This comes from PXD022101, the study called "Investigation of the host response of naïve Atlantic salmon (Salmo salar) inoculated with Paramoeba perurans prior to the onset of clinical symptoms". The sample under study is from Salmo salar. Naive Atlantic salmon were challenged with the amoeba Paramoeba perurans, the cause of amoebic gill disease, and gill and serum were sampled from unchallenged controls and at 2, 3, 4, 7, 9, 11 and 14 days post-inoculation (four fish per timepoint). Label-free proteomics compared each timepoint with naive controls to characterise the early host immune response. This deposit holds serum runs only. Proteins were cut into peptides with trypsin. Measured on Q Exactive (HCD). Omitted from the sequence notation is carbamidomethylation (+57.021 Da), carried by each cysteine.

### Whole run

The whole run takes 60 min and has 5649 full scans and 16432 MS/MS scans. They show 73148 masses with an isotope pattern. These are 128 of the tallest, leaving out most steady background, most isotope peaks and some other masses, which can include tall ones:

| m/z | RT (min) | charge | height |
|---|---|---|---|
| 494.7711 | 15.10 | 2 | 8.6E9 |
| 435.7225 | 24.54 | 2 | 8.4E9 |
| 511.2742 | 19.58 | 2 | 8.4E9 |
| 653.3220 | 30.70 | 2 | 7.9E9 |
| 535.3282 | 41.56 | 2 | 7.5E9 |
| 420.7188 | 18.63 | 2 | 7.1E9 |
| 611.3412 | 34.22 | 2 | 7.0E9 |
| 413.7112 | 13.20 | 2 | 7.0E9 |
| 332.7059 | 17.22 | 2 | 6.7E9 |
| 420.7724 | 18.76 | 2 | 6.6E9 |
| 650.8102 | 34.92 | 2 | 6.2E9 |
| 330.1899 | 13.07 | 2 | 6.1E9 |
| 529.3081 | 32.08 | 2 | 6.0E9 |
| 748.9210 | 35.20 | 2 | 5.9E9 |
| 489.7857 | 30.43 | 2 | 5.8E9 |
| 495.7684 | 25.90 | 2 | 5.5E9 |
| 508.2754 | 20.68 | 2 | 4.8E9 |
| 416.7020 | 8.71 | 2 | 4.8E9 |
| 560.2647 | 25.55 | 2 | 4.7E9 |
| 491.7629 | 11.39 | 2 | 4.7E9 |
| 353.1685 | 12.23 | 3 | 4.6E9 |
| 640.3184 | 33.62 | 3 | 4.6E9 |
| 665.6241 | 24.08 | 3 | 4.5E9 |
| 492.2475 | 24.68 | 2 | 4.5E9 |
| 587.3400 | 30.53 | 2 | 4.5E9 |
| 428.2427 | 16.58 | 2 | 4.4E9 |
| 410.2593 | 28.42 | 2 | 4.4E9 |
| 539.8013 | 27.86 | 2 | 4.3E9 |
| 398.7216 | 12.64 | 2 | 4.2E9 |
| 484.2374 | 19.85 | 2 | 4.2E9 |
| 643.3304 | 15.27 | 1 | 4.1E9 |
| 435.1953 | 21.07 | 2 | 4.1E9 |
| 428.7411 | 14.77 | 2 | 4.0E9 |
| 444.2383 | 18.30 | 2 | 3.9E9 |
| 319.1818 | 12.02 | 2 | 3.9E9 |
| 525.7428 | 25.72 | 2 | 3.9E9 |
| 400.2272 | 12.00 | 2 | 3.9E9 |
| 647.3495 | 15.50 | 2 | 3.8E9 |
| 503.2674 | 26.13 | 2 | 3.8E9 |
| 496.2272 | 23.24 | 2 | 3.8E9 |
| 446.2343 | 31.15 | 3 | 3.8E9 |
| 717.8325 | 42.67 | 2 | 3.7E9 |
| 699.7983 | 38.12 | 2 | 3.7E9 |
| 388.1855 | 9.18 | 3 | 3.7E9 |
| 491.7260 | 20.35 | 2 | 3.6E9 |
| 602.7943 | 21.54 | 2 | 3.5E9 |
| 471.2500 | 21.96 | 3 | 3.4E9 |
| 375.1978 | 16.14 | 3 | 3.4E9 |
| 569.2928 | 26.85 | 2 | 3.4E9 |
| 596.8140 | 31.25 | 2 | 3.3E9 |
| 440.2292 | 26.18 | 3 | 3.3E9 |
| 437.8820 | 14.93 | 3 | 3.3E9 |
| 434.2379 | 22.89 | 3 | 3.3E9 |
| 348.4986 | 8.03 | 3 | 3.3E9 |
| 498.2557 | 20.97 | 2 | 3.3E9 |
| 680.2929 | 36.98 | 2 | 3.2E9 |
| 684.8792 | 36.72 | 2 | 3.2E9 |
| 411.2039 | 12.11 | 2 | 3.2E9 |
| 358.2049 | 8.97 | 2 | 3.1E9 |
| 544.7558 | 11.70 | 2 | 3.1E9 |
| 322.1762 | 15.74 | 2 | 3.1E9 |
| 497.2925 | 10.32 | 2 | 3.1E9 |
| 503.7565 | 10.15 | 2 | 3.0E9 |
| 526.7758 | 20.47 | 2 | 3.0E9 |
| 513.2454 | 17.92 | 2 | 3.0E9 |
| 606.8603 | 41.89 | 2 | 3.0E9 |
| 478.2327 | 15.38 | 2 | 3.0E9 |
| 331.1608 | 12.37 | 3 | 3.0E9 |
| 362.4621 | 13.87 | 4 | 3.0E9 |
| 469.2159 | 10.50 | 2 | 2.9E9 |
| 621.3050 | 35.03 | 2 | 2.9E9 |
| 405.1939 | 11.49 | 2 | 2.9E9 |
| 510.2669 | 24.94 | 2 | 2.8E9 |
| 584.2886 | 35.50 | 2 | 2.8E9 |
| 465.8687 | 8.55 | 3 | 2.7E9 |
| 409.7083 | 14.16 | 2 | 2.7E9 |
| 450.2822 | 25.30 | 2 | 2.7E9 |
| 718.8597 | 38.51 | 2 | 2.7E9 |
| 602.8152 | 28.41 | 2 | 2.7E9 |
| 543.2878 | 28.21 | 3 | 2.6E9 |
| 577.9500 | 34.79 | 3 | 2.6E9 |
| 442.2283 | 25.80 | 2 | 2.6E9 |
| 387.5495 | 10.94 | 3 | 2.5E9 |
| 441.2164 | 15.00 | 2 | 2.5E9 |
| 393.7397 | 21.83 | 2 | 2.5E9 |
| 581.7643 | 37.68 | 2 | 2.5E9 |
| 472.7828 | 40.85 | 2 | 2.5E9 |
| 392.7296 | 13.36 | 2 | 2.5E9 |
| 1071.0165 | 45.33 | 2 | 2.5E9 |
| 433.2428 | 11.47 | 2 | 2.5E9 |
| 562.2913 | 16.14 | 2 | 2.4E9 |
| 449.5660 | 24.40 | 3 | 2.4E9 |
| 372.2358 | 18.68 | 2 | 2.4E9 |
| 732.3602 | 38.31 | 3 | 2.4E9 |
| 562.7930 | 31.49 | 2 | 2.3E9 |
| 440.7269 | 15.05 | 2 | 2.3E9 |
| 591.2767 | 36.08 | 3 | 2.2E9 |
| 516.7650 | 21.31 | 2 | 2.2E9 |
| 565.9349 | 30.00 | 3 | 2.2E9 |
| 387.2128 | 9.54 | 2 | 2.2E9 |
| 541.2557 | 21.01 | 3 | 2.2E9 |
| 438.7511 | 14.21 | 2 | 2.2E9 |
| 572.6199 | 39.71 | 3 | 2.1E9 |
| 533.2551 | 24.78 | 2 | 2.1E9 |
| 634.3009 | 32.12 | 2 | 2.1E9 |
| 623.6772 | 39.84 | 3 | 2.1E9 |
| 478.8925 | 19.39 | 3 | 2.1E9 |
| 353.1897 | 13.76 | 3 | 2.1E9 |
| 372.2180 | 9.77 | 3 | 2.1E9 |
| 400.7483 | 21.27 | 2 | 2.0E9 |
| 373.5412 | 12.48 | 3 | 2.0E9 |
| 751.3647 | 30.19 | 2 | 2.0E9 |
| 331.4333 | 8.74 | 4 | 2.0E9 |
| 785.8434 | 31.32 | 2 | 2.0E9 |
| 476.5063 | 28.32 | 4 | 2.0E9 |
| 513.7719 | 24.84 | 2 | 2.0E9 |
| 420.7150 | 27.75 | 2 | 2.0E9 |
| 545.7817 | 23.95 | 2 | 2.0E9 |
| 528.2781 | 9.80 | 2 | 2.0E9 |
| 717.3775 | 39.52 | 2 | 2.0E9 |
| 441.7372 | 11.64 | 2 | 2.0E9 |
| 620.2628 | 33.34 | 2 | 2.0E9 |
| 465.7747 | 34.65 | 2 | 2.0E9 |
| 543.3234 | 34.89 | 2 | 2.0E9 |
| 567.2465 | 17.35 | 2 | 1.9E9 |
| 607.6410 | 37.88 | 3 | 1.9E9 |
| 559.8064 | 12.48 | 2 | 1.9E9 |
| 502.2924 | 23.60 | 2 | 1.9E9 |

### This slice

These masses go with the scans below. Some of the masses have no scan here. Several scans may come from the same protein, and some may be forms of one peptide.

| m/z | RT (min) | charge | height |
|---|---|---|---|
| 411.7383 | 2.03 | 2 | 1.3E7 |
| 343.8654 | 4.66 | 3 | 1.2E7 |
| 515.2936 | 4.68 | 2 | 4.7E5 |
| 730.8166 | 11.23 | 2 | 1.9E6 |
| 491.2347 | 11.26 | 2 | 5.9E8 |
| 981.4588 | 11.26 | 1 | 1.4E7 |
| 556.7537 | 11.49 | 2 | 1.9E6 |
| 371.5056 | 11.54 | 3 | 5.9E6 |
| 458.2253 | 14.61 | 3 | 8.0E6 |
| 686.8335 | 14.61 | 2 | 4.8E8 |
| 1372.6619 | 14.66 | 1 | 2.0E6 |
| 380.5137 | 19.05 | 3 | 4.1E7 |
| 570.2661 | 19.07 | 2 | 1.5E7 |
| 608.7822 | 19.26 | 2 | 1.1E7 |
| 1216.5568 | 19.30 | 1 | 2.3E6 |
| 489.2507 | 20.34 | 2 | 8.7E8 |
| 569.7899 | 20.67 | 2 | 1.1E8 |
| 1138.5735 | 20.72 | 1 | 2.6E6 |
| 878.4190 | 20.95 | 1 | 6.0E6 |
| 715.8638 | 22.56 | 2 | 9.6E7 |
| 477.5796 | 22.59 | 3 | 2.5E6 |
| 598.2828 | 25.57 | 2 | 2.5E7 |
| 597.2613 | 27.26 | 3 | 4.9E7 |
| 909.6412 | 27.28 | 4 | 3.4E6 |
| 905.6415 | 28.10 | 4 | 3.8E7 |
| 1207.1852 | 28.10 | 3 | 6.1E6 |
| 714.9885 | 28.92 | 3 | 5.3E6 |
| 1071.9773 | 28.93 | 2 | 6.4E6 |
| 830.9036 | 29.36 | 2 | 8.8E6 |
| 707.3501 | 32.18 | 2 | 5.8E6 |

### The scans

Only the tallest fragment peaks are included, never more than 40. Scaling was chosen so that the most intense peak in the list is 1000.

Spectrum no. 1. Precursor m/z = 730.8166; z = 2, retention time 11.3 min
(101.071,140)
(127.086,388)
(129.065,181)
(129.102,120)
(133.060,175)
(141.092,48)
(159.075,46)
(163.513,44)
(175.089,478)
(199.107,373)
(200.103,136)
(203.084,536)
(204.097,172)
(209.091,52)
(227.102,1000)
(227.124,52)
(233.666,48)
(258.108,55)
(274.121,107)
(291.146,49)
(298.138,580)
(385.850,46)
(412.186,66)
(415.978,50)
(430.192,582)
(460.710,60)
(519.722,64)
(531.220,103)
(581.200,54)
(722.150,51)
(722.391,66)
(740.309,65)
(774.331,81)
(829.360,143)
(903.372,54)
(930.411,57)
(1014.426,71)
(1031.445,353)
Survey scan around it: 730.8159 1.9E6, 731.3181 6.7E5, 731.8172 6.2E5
Top candidate: AMAQEKDEQPEAGG (99%)
Explained peaks:
  133.060 y2
  204.097 y3
  430.192 y5
  930.411 y9
  203.084 b2
  274.121 b3
  531.220 b5
  1031.445 b9
  175.089 a2
  129.065 int. AG
  199.107 int. PE-CO
  200.103 int. AQ
  209.091 int. PE-H2O
  227.102 int. PE
  258.108 int. QE
  298.138 int. PEA
  101.071 imm. Q

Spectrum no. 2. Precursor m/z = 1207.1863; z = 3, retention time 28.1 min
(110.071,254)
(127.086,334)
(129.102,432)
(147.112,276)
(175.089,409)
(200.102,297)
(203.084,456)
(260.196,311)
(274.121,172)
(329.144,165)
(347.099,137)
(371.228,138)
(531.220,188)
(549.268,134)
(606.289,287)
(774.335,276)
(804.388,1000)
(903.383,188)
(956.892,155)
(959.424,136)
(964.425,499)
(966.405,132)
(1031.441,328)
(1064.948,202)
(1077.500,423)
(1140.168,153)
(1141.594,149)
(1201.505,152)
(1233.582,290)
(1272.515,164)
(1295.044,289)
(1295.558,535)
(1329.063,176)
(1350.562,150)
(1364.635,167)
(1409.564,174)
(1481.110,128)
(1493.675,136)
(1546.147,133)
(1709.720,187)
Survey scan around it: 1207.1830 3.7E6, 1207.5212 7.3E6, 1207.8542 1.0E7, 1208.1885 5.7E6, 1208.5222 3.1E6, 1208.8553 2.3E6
Relative to scan 1, this peptide measures about 2158.92 Da heavier. Shared peaks include scan 1's b2, b3, b5 and b9.
Top candidate: AMAQEKDEQPEAGGCTHASEQMGVLCPTGCELK (99%)
Explained peaks:
  147.112 y1
  260.196 y2
  549.268 y4
  606.289 y5
  804.388 y7
  964.425 y8
  1077.500 y9
  1233.582 y11
  1364.635 y12
  1295.044 y24(2+)
  1481.110 y27(2+)
  203.084 b2
  274.121 b3
  531.220 b5
  774.335 b7
  903.383 b8
  1031.441 b9
  129.102 y1-H2O
  371.228 y3-H2O
  1350.562 y25-NH3(2+)
  175.089 a2
  1201.505 p-NH3(3+)
  200.102 int. AQ
  329.144 int. AQE
  347.099 int. GCE
  110.071 imm. H

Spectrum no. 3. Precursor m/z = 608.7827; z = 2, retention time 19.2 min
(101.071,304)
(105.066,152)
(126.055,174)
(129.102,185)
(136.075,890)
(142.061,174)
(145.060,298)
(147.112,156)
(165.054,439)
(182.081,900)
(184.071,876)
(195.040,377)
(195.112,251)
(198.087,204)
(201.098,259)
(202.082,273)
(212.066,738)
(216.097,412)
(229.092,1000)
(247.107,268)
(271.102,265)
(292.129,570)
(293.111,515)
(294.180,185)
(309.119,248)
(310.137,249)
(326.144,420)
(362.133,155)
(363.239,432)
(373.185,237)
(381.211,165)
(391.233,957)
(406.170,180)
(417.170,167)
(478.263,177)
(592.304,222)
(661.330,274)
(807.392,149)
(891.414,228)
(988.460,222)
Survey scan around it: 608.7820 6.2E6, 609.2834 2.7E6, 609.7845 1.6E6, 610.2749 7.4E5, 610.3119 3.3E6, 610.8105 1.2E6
Top candidate: NNPPPVSGGSQY (85%)
Explained peaks:
  182.081 y1
  310.137 y2
  891.414 y9
  988.460 y10
  229.092 b2
  326.144 b3
  292.129 y2-H2O
  293.111 y2-NH3
  212.066 b2-NH3
  309.119 b3-NH3
  406.170 b4-NH3
  201.098 a2
  145.060 int. SG
  184.071 int. SGG-H2O
  195.112 int. PP
  198.087 int. SQ-H2O
  202.082 int. SGG
  216.097 int. SQ
  294.180 int. PPV
  381.211 int. PPVS
  391.233 int. PPPV
  478.263 int. PPPVS
  101.071 imm. Q
  136.075 imm. Y

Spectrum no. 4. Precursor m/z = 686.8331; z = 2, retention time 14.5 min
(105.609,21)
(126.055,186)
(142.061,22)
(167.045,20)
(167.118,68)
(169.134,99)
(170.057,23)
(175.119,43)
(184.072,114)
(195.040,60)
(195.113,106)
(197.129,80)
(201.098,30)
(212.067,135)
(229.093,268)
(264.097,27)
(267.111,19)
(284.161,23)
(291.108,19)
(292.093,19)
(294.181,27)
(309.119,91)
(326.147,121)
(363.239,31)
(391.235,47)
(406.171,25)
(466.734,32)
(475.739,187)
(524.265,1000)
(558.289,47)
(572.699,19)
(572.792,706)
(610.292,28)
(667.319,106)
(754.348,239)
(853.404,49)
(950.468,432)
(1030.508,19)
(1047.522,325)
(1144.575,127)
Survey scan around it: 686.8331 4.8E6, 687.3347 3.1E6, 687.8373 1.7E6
Compared with scan 3, the neutral mass is about 156.10 Da heavier. Recurring here: scan 3's b2 and b3. Moved by the same mass: that scan's y9 to 1047.522 (y10 here), y10 to 1144.575 (y11 here).
Top candidate: NNPPPVSGGSQYR (99%)
Explained peaks:
  175.119 y1
  610.292 y5
  667.319 y6
  754.348 y7
  950.468 y9
  475.739 y9(2+)
  1047.522 y10
  524.265 y10(2+)
  1144.575 y11
  572.792 y11(2+)
  229.093 b2
  326.147 b3
  466.734 y9-H2O(2+)
  212.067 b2-NH3
  309.119 b3-NH3
  406.171 b4-NH3
  201.098 a2
  167.118 int. PP-CO
  169.134 int. PV-CO
  195.113 int. PP
  197.129 int. PV
  284.161 int. PVS
  294.181 int. PPV
  391.235 int. PPPV

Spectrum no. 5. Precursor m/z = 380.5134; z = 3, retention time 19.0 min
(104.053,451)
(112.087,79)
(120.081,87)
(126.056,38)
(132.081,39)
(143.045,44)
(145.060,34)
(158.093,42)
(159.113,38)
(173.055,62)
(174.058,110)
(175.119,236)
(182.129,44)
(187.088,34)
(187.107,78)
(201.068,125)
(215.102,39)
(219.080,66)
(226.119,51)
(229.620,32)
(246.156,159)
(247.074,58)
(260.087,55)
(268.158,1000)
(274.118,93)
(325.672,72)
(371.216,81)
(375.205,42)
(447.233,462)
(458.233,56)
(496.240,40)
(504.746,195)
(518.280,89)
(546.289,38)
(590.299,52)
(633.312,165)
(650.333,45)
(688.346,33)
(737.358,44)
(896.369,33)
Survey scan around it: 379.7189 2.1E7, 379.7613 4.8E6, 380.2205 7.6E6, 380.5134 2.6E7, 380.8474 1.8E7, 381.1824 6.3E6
Top candidate: MDGSVDFGRR (99%)
Explained peaks:
  175.119 y1
  268.158 y4(2+)
  650.333 y5
  325.672 y5(2+)
  375.205 y6(2+)
  447.233 y8(2+)
  504.746 y9(2+)
  247.074 b2
  158.093 y1-NH3
  371.216 y3-NH3
  518.280 y4-NH3
  633.312 y5-NH3
  219.080 a2
  145.060 int. GS
  159.113 int. SV-CO
  173.055 int. DG
  187.107 int. SV
  215.102 int. VD
  260.087 int. DGS
  104.053 imm. M
  112.087 imm. R-NH3
  120.081 imm. F

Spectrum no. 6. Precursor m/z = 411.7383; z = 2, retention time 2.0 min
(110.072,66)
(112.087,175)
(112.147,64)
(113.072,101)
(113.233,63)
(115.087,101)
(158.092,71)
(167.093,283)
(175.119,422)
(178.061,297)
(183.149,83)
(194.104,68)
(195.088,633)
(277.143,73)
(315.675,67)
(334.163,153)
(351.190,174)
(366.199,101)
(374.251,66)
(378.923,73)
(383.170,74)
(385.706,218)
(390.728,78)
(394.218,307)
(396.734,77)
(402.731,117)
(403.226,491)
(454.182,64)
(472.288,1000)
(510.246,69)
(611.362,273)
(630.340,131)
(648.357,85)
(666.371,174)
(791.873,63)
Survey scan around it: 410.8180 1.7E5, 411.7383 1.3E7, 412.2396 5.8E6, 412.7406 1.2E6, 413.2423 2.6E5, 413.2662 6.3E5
Top candidate: GHRPLSR (70%)
Explained peaks:
  175.119 y1
  472.288 y4
  195.088 b2
  351.190 b3
  648.357 b6
  158.092 y1-NH3
  611.362 y5-NH3
  334.163 b3-NH3
  315.675 b6-H2O(2+)
  167.093 a2
  402.731 p-H2O(2+)
  403.226 p-NH3(2+)
  110.072 imm. H
  112.087 imm. R-NH3

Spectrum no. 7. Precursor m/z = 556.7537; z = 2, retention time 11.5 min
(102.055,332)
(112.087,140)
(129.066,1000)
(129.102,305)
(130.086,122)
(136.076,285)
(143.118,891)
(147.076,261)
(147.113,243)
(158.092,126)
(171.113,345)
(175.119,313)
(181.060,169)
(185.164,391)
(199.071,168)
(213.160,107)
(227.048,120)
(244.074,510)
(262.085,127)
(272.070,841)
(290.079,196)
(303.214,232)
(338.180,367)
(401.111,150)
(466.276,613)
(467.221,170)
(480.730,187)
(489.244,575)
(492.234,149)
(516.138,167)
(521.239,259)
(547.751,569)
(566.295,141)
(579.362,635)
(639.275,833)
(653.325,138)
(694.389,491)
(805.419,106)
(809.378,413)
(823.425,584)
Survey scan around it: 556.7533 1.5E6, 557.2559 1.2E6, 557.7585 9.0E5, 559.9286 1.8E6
Top candidate: ECEDIYRK (99%)
Explained peaks:
  147.113 y1
  303.214 y2
  466.276 y3
  579.362 y4
  694.389 y5
  823.425 y6
  492.234 y7(2+)
  290.079 b2
  129.102 y1-H2O
  130.086 y1-NH3
  805.419 y6-H2O
  272.070 b2-H2O
  401.111 b3-H2O
  516.138 b4-H2O
  102.055 a1
  262.085 a2
  547.751 p-H2O(2+)
  112.087 imm. R-NH3
  136.076 imm. Y

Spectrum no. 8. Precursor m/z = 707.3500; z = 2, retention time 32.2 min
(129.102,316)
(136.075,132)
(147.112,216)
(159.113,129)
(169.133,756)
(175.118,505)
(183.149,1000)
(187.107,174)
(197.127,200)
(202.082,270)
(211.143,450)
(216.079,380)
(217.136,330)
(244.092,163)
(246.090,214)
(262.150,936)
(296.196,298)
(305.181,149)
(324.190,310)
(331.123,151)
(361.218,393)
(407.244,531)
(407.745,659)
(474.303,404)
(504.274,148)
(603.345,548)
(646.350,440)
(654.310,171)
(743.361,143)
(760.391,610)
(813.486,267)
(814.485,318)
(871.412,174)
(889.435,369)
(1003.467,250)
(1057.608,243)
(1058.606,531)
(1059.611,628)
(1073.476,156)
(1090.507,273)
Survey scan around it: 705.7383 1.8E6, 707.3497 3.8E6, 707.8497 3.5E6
Top candidate: (-17.03)-QLVSNENGDLVSR (99%)
Explained peaks:
  175.118 y1
  262.150 y2
  361.218 y3
  474.303 y4
  646.350 y6
  760.391 y7
  889.435 y8
  1090.507 y10
  324.190 b3
  654.310 b6
  743.361 y7-NH3
  1073.476 y10-NH3
  197.127 a2
  296.196 a3
  331.123 int. SNE

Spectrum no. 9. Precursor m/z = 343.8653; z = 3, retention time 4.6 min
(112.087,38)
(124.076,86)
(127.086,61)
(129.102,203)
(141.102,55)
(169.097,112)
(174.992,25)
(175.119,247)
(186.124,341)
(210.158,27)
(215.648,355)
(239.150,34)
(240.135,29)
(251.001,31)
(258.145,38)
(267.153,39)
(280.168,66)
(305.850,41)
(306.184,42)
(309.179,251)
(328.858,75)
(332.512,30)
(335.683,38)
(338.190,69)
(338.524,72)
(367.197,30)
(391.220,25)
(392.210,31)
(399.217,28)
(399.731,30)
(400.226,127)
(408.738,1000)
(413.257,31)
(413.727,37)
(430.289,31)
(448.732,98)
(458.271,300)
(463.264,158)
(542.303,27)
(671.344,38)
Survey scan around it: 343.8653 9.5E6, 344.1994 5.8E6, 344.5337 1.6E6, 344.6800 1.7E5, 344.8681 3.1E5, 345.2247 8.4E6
Top candidate: NVKEEVRR (98%)
Explained peaks:
  175.119 y1
  430.289 y3
  215.648 y3(2+)
  280.168 y4(2+)
  408.738 y6(2+)
  458.271 y7(2+)
  305.850 y7(3+)
  413.257 y3-NH3
  542.303 y4-NH3
  671.344 y5-NH3
  335.683 y5-H2O(2+)
  399.731 y6-H2O(2+)
  400.226 y6-NH3(2+)
  186.124 a2
  338.190 p-NH3(3+)
  240.135 int. KE-H2O
  258.145 int. KE
  112.087 imm. R-NH3
  306.184 y7(3+) isotope
  338.524 p-NH3(3+) isotope

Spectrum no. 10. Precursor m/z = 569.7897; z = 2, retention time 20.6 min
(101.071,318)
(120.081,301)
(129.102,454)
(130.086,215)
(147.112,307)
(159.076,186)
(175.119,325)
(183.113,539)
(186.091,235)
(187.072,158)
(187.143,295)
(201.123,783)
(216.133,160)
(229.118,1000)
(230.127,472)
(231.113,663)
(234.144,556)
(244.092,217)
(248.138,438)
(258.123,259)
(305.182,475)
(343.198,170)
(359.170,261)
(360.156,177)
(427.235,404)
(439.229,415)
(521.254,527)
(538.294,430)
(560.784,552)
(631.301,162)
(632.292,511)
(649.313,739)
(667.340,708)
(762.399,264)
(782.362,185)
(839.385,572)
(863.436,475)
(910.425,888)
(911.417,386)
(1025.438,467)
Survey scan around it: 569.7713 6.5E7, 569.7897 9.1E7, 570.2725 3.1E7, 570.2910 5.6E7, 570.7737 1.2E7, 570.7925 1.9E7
Top candidate: QFTIQSEASK (99%)
Explained peaks:
  147.112 y1
  234.144 y2
  305.182 y3
  521.254 y5
  649.313 y6
  762.399 y7
  863.436 y8
  129.102 y1-H2O
  130.086 y1-NH3
  216.133 y2-H2O
  631.301 y6-H2O
  632.292 y6-NH3
  258.123 b2-H2O
  359.170 b3-H2O
  360.156 b3-NH3
  101.071 a1
  248.138 a2
  560.784 p-H2O(2+)
  159.076 int. AS
  343.198 int. TIQ
  120.081 imm. F
Looks chimeric with: LDAGDEVYTR (2+), giving y1 175.119, b2 229.118, y3 439.229, y4 538.294, y5 667.340, y6 782.362, y7 839.385, y8 910.425

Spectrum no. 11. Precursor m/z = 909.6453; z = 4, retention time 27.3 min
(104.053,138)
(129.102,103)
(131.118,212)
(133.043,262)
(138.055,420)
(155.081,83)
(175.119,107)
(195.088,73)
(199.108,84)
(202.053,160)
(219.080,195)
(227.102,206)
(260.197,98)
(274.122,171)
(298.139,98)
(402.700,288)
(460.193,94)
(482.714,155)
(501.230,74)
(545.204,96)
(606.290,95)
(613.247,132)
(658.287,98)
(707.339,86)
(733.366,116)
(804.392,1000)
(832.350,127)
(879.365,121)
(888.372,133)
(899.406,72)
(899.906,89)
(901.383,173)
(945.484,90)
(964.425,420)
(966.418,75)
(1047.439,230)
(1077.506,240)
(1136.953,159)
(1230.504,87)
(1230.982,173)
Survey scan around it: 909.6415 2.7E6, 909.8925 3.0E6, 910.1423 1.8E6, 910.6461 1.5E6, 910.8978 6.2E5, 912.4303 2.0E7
Against scan 2, the neutral mass is about 16.02 Da heavier. The peaks in common include that scan's y2, y5, y7, y8 and y9. Moved by the same mass: scan 2's b9 to 1047.439.
Top candidate: AM(+15.99)AQEKDEQPEAGGCTHASEQMGVLCPTGCELK (90%)
Explained peaks:
  260.197 y2
  606.290 y5
  707.339 y6
  804.392 y7
  402.700 y7(2+)
  964.425 y8
  482.714 y8(2+)
  1077.506 y9
  219.080 b2
  460.193 b8(2+)
  1047.439 b9
  1230.504 b23(2+)
  129.102 y1-H2O
  155.081 b2-CH4SO
  658.287 b6-NH3
  199.108 int. PT
  227.102 int. PE
  274.122 int. LC
  298.139 int. PEA
  501.230 int. QEKD
  545.204 int. PTGCE
  104.053 imm. M
  133.043 imm. C(cam)

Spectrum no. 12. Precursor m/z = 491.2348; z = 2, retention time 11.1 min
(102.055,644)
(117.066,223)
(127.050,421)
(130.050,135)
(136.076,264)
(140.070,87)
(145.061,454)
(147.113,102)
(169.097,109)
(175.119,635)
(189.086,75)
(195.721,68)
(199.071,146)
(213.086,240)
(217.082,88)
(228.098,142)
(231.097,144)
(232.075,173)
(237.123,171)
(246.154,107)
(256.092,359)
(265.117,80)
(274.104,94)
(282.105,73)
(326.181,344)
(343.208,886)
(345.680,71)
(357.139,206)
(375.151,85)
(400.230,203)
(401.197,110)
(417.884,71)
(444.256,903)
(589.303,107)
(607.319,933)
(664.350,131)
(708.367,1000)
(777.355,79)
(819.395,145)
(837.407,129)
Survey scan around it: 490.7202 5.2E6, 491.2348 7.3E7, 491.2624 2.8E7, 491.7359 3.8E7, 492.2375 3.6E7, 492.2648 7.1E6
Top candidate: GSETYTPAR (99%)
Explained peaks:
  175.119 y1
  246.154 y2
  343.208 y3
  444.256 y4
  607.319 y5
  708.367 y6
  837.407 y7
  145.061 b2
  274.104 b3
  375.151 b4
  326.181 y3-NH3
  589.303 y5-H2O
  345.680 y6-H2O(2+)
  819.395 y7-H2O
  127.050 b2-H2O
  256.092 b3-H2O
  357.139 b4-H2O
  117.066 a2
  169.097 int. PA
  189.086 int. SE-CO
  199.071 int. SE-H2O
  213.086 int. ET-H2O
  217.082 int. SE
  231.097 int. ET
  237.123 int. TY-CO
  265.117 int. TY
  102.055 imm. E
  136.076 imm. Y

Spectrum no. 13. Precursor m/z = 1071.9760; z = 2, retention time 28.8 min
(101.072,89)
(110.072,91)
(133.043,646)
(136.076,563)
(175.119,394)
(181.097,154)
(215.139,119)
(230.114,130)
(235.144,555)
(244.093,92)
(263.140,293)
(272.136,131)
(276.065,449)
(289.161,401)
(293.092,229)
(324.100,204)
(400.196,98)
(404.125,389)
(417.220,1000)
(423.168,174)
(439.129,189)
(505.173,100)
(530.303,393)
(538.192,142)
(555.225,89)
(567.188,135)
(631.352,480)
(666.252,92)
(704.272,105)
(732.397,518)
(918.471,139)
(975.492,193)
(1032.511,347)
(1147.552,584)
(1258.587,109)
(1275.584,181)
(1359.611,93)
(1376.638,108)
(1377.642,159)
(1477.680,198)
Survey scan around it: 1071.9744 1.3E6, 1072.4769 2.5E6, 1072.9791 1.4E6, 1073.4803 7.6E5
Top candidate: VYCDQTTQN(+0.98)GGWTTIQNR (99%)
Explained peaks:
  175.119 y1
  289.161 y2
  417.220 y3
  530.303 y4
  631.352 y5
  732.397 y6
  918.471 y7
  975.492 y8
  1032.511 y9
  1147.552 y10
  1275.584 y11
  1376.638 y12
  1477.680 y13
  263.140 b2
  423.168 b3
  538.192 b4
  666.252 b5
  272.136 y2-NH3
  400.196 y3-NH3
  1258.587 y11-NH3
  1359.611 y12-NH3
  235.144 a2
  215.139 int. TI
  230.114 int. QT
  244.093 int. DQ
  276.065 int. CD
  324.100 int. YC
  404.125 int. CDQ
  439.129 int. YCD
  505.173 int. CDQT
  567.188 int. YCDQ
  101.072 imm. Q
  133.043 imm. C(cam)
  136.076 imm. Y
  1377.642 y12 isotope

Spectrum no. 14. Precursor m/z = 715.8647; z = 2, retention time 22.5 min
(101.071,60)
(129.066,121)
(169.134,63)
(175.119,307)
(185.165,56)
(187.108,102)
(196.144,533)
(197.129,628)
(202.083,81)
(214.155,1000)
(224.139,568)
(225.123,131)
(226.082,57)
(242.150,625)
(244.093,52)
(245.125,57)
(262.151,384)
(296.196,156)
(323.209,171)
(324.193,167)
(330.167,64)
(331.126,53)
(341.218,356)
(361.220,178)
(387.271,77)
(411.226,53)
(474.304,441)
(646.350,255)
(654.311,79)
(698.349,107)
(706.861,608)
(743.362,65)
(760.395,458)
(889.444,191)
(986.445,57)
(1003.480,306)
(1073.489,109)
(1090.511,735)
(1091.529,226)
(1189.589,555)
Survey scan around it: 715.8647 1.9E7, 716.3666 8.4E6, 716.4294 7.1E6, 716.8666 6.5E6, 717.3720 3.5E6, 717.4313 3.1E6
Compared with scan 8, this peptide measures about 17.03 Da heavier. Shared peaks include scan 8's y1, y2, y3, y4, y6, y7, y8 and y10. Moved by the same mass: that scan's b3 to 341.218.
Top candidate: QLVSNENGDLVSR (99%)
Explained peaks:
  175.119 y1
  262.151 y2
  361.220 y3
  474.304 y4
  646.350 y6
  760.395 y7
  889.444 y8
  1003.480 y9
  1090.511 y10
  1189.589 y11
  242.150 b2
  341.218 b3
  245.125 y2-NH3
  743.362 y7-NH3
  986.445 y9-NH3
  1073.489 y10-NH3
  224.139 b2-H2O
  225.123 b2-NH3
  323.209 b3-H2O
  324.193 b3-NH3
  411.226 b4-NH3
  654.311 b6-NH3
  101.071 a1
  214.155 a2
  706.861 p-H2O(2+)
  187.108 int. VS
  202.083 int. SN
  226.082 int. NE-H2O
  244.093 int. NE
  331.126 int. SNE

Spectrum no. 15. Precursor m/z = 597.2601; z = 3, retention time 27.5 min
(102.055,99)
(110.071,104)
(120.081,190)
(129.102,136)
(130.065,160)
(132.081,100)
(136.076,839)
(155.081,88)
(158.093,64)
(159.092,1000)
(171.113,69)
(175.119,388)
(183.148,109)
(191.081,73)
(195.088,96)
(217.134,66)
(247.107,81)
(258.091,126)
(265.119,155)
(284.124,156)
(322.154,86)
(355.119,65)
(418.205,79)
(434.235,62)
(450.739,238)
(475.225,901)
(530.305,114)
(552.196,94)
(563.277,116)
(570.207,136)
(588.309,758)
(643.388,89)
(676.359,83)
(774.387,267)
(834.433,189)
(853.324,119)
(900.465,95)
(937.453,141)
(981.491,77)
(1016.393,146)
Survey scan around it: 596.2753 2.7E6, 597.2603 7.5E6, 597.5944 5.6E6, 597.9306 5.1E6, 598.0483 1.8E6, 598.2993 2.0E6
Top candidate: GHCNTPGEYWLGNER (99%)
Explained peaks:
  175.119 y1
  418.205 y3
  475.225 y4
  588.309 y5
  774.387 y6
  937.453 y7
  195.088 b2
  355.119 b3
  570.207 b5
  853.324 b8
  1016.393 b9
  158.093 y1-NH3
  552.196 b5-H2O
  155.081 int. PG
  171.113 int. LG
  284.124 int. PGE
  102.055 imm. E
  110.071 imm. H
  136.076 imm. Y
  159.092 imm. W
Looks chimeric with: NPFGTIEATSR (2+), giving y4 434.235, y5 563.277, y6 676.359, y8 834.433

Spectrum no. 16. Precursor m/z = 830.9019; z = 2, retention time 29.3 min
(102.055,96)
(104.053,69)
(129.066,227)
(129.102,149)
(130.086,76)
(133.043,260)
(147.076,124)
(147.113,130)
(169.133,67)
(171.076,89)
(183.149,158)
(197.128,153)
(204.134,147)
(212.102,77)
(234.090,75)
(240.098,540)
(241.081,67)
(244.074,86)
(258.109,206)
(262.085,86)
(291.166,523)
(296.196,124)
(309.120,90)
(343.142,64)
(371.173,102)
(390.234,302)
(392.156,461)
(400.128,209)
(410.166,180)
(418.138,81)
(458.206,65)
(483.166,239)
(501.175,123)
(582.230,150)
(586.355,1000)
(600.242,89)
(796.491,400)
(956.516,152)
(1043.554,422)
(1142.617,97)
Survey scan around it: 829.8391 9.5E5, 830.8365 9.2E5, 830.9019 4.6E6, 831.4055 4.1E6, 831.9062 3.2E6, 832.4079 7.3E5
Top candidate: EQCTVSCPIPVVSGK (99%)
Explained peaks:
  147.113 y1
  204.134 y2
  291.166 y3
  390.234 y4
  586.355 y6
  796.491 y8
  956.516 y9
  1043.554 y10
  1142.617 y11
  258.109 b2
  418.138 b3
  129.102 y1-H2O
  130.086 y1-NH3
  240.098 b2-H2O
  241.081 b2-NH3
  400.128 b3-H2O
  501.175 b4-H2O
  600.242 b5-H2O
  102.055 a1
  169.133 int. PV-CO
  197.128 int. PV
  234.090 int. CT-CO
  244.074 int. CT-H2O
  262.085 int. CT
  296.196 int. PVV
  371.173 int. CPI
  458.206 int. SCPI
  133.043 imm. C(cam)

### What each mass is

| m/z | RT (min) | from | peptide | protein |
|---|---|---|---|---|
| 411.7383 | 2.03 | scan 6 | GHRPLSR (uncertain) | Fibrinogen beta chain (A0A1S3NAJ7), if the peptide is right |
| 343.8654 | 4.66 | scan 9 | NVKEEVRR | a variant or close relative of Fibrinogen beta chain (A0A1S3NAJ7) |
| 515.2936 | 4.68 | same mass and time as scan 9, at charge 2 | NVKEEVRR | a variant or close relative of Fibrinogen beta chain (A0A1S3NAJ7) |
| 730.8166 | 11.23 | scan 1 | AMAQEKDEQPEAGG | Fibrinogen beta chain (A0A1S3NAJ7) |
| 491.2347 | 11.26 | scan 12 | GSETYTPAR | Fibrinogen beta chain (A0A1S3NAJ7) |
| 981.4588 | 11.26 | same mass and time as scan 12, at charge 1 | GSETYTPAR | Fibrinogen beta chain (A0A1S3NAJ7) |
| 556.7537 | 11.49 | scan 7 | ECEDIYRK | a variant or close relative of Fibrinogen beta chain (A0A1S3NAJ7) |
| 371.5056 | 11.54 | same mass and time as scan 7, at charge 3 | ECEDIYRK | a variant or close relative of Fibrinogen beta chain (A0A1S3NAJ7) |
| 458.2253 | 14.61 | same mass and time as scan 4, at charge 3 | NNPPPVSGGSQYR | Fibrinogen beta chain (A0A1S3NAJ7) |
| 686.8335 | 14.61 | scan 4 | NNPPPVSGGSQYR | Fibrinogen beta chain (A0A1S3NAJ7) |
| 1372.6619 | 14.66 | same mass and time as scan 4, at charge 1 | NNPPPVSGGSQYR | Fibrinogen beta chain (A0A1S3NAJ7) |
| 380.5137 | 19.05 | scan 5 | MDGSVDFGRR | a variant or close relative of Fibrinogen beta chain (A0A1S3NAJ7) |
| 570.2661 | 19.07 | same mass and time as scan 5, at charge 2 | MDGSVDFGRR | a variant or close relative of Fibrinogen beta chain (A0A1S3NAJ7) |
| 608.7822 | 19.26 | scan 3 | NNPPPVSGGSQY | Fibrinogen beta chain (A0A1S3NAJ7) |
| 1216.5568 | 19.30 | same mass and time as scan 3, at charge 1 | NNPPPVSGGSQY | Fibrinogen beta chain (A0A1S3NAJ7) |
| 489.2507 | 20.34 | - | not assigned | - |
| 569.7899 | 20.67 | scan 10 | QFTIQSEASK | a variant or close relative of Fibrinogen beta chain (A0A1S3NAJ7) |
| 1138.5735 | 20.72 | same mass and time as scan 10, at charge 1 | QFTIQSEASK | a variant or close relative of Fibrinogen beta chain (A0A1S3NAJ7) |
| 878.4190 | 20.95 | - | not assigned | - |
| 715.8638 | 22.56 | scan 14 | QLVSNENGDLVSR | a variant or close relative of Fibrinogen beta chain (A0A1S3NAJ7) |
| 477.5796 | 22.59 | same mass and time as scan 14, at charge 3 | QLVSNENGDLVSR | a variant or close relative of Fibrinogen beta chain (A0A1S3NAJ7) |
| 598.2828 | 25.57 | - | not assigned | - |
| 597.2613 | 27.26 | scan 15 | GHCNTPGEYWLGNER | a variant or close relative of Fibrinogen beta chain (A0A1S3NAJ7) |
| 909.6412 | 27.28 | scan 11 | AM(+15.99)AQEKDEQPEAGGCTHASEQMGVLCPTGCELK | Fibrinogen beta chain (A0A1S3NAJ7) |
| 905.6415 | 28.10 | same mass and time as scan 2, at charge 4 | AMAQEKDEQPEAGGCTHASEQMGVLCPTGCELK | Fibrinogen beta chain (A0A1S3NAJ7) |
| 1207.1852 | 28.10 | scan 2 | AMAQEKDEQPEAGGCTHASEQMGVLCPTGCELK | Fibrinogen beta chain (A0A1S3NAJ7) |
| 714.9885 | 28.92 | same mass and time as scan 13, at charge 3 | VYCDQTTQN(+0.98)GGWTTIQNR | a variant or close relative of Fibrinogen beta chain (A0A1S3NAJ7) |
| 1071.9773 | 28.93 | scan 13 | VYCDQTTQN(+0.98)GGWTTIQNR | a variant or close relative of Fibrinogen beta chain (A0A1S3NAJ7) |
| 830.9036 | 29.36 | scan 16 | EQCTVSCPIPVVSGK | a variant or close relative of Fibrinogen beta chain (A0A1S3NAJ7) |
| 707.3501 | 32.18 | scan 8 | (-17.03)-QLVSNENGDLVSR | a variant or close relative of Fibrinogen beta chain (A0A1S3NAJ7) |

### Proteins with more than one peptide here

- Scans 1, 2, 3, 4, 5, 7, 8, 9, 10, 11, 12, 13, 14, 15 and 16: 13 peptides of Fibrinogen beta chain (LOC106578170, A0A1S3NAJ7) or of its close relatives. Scan 6 may belong here too.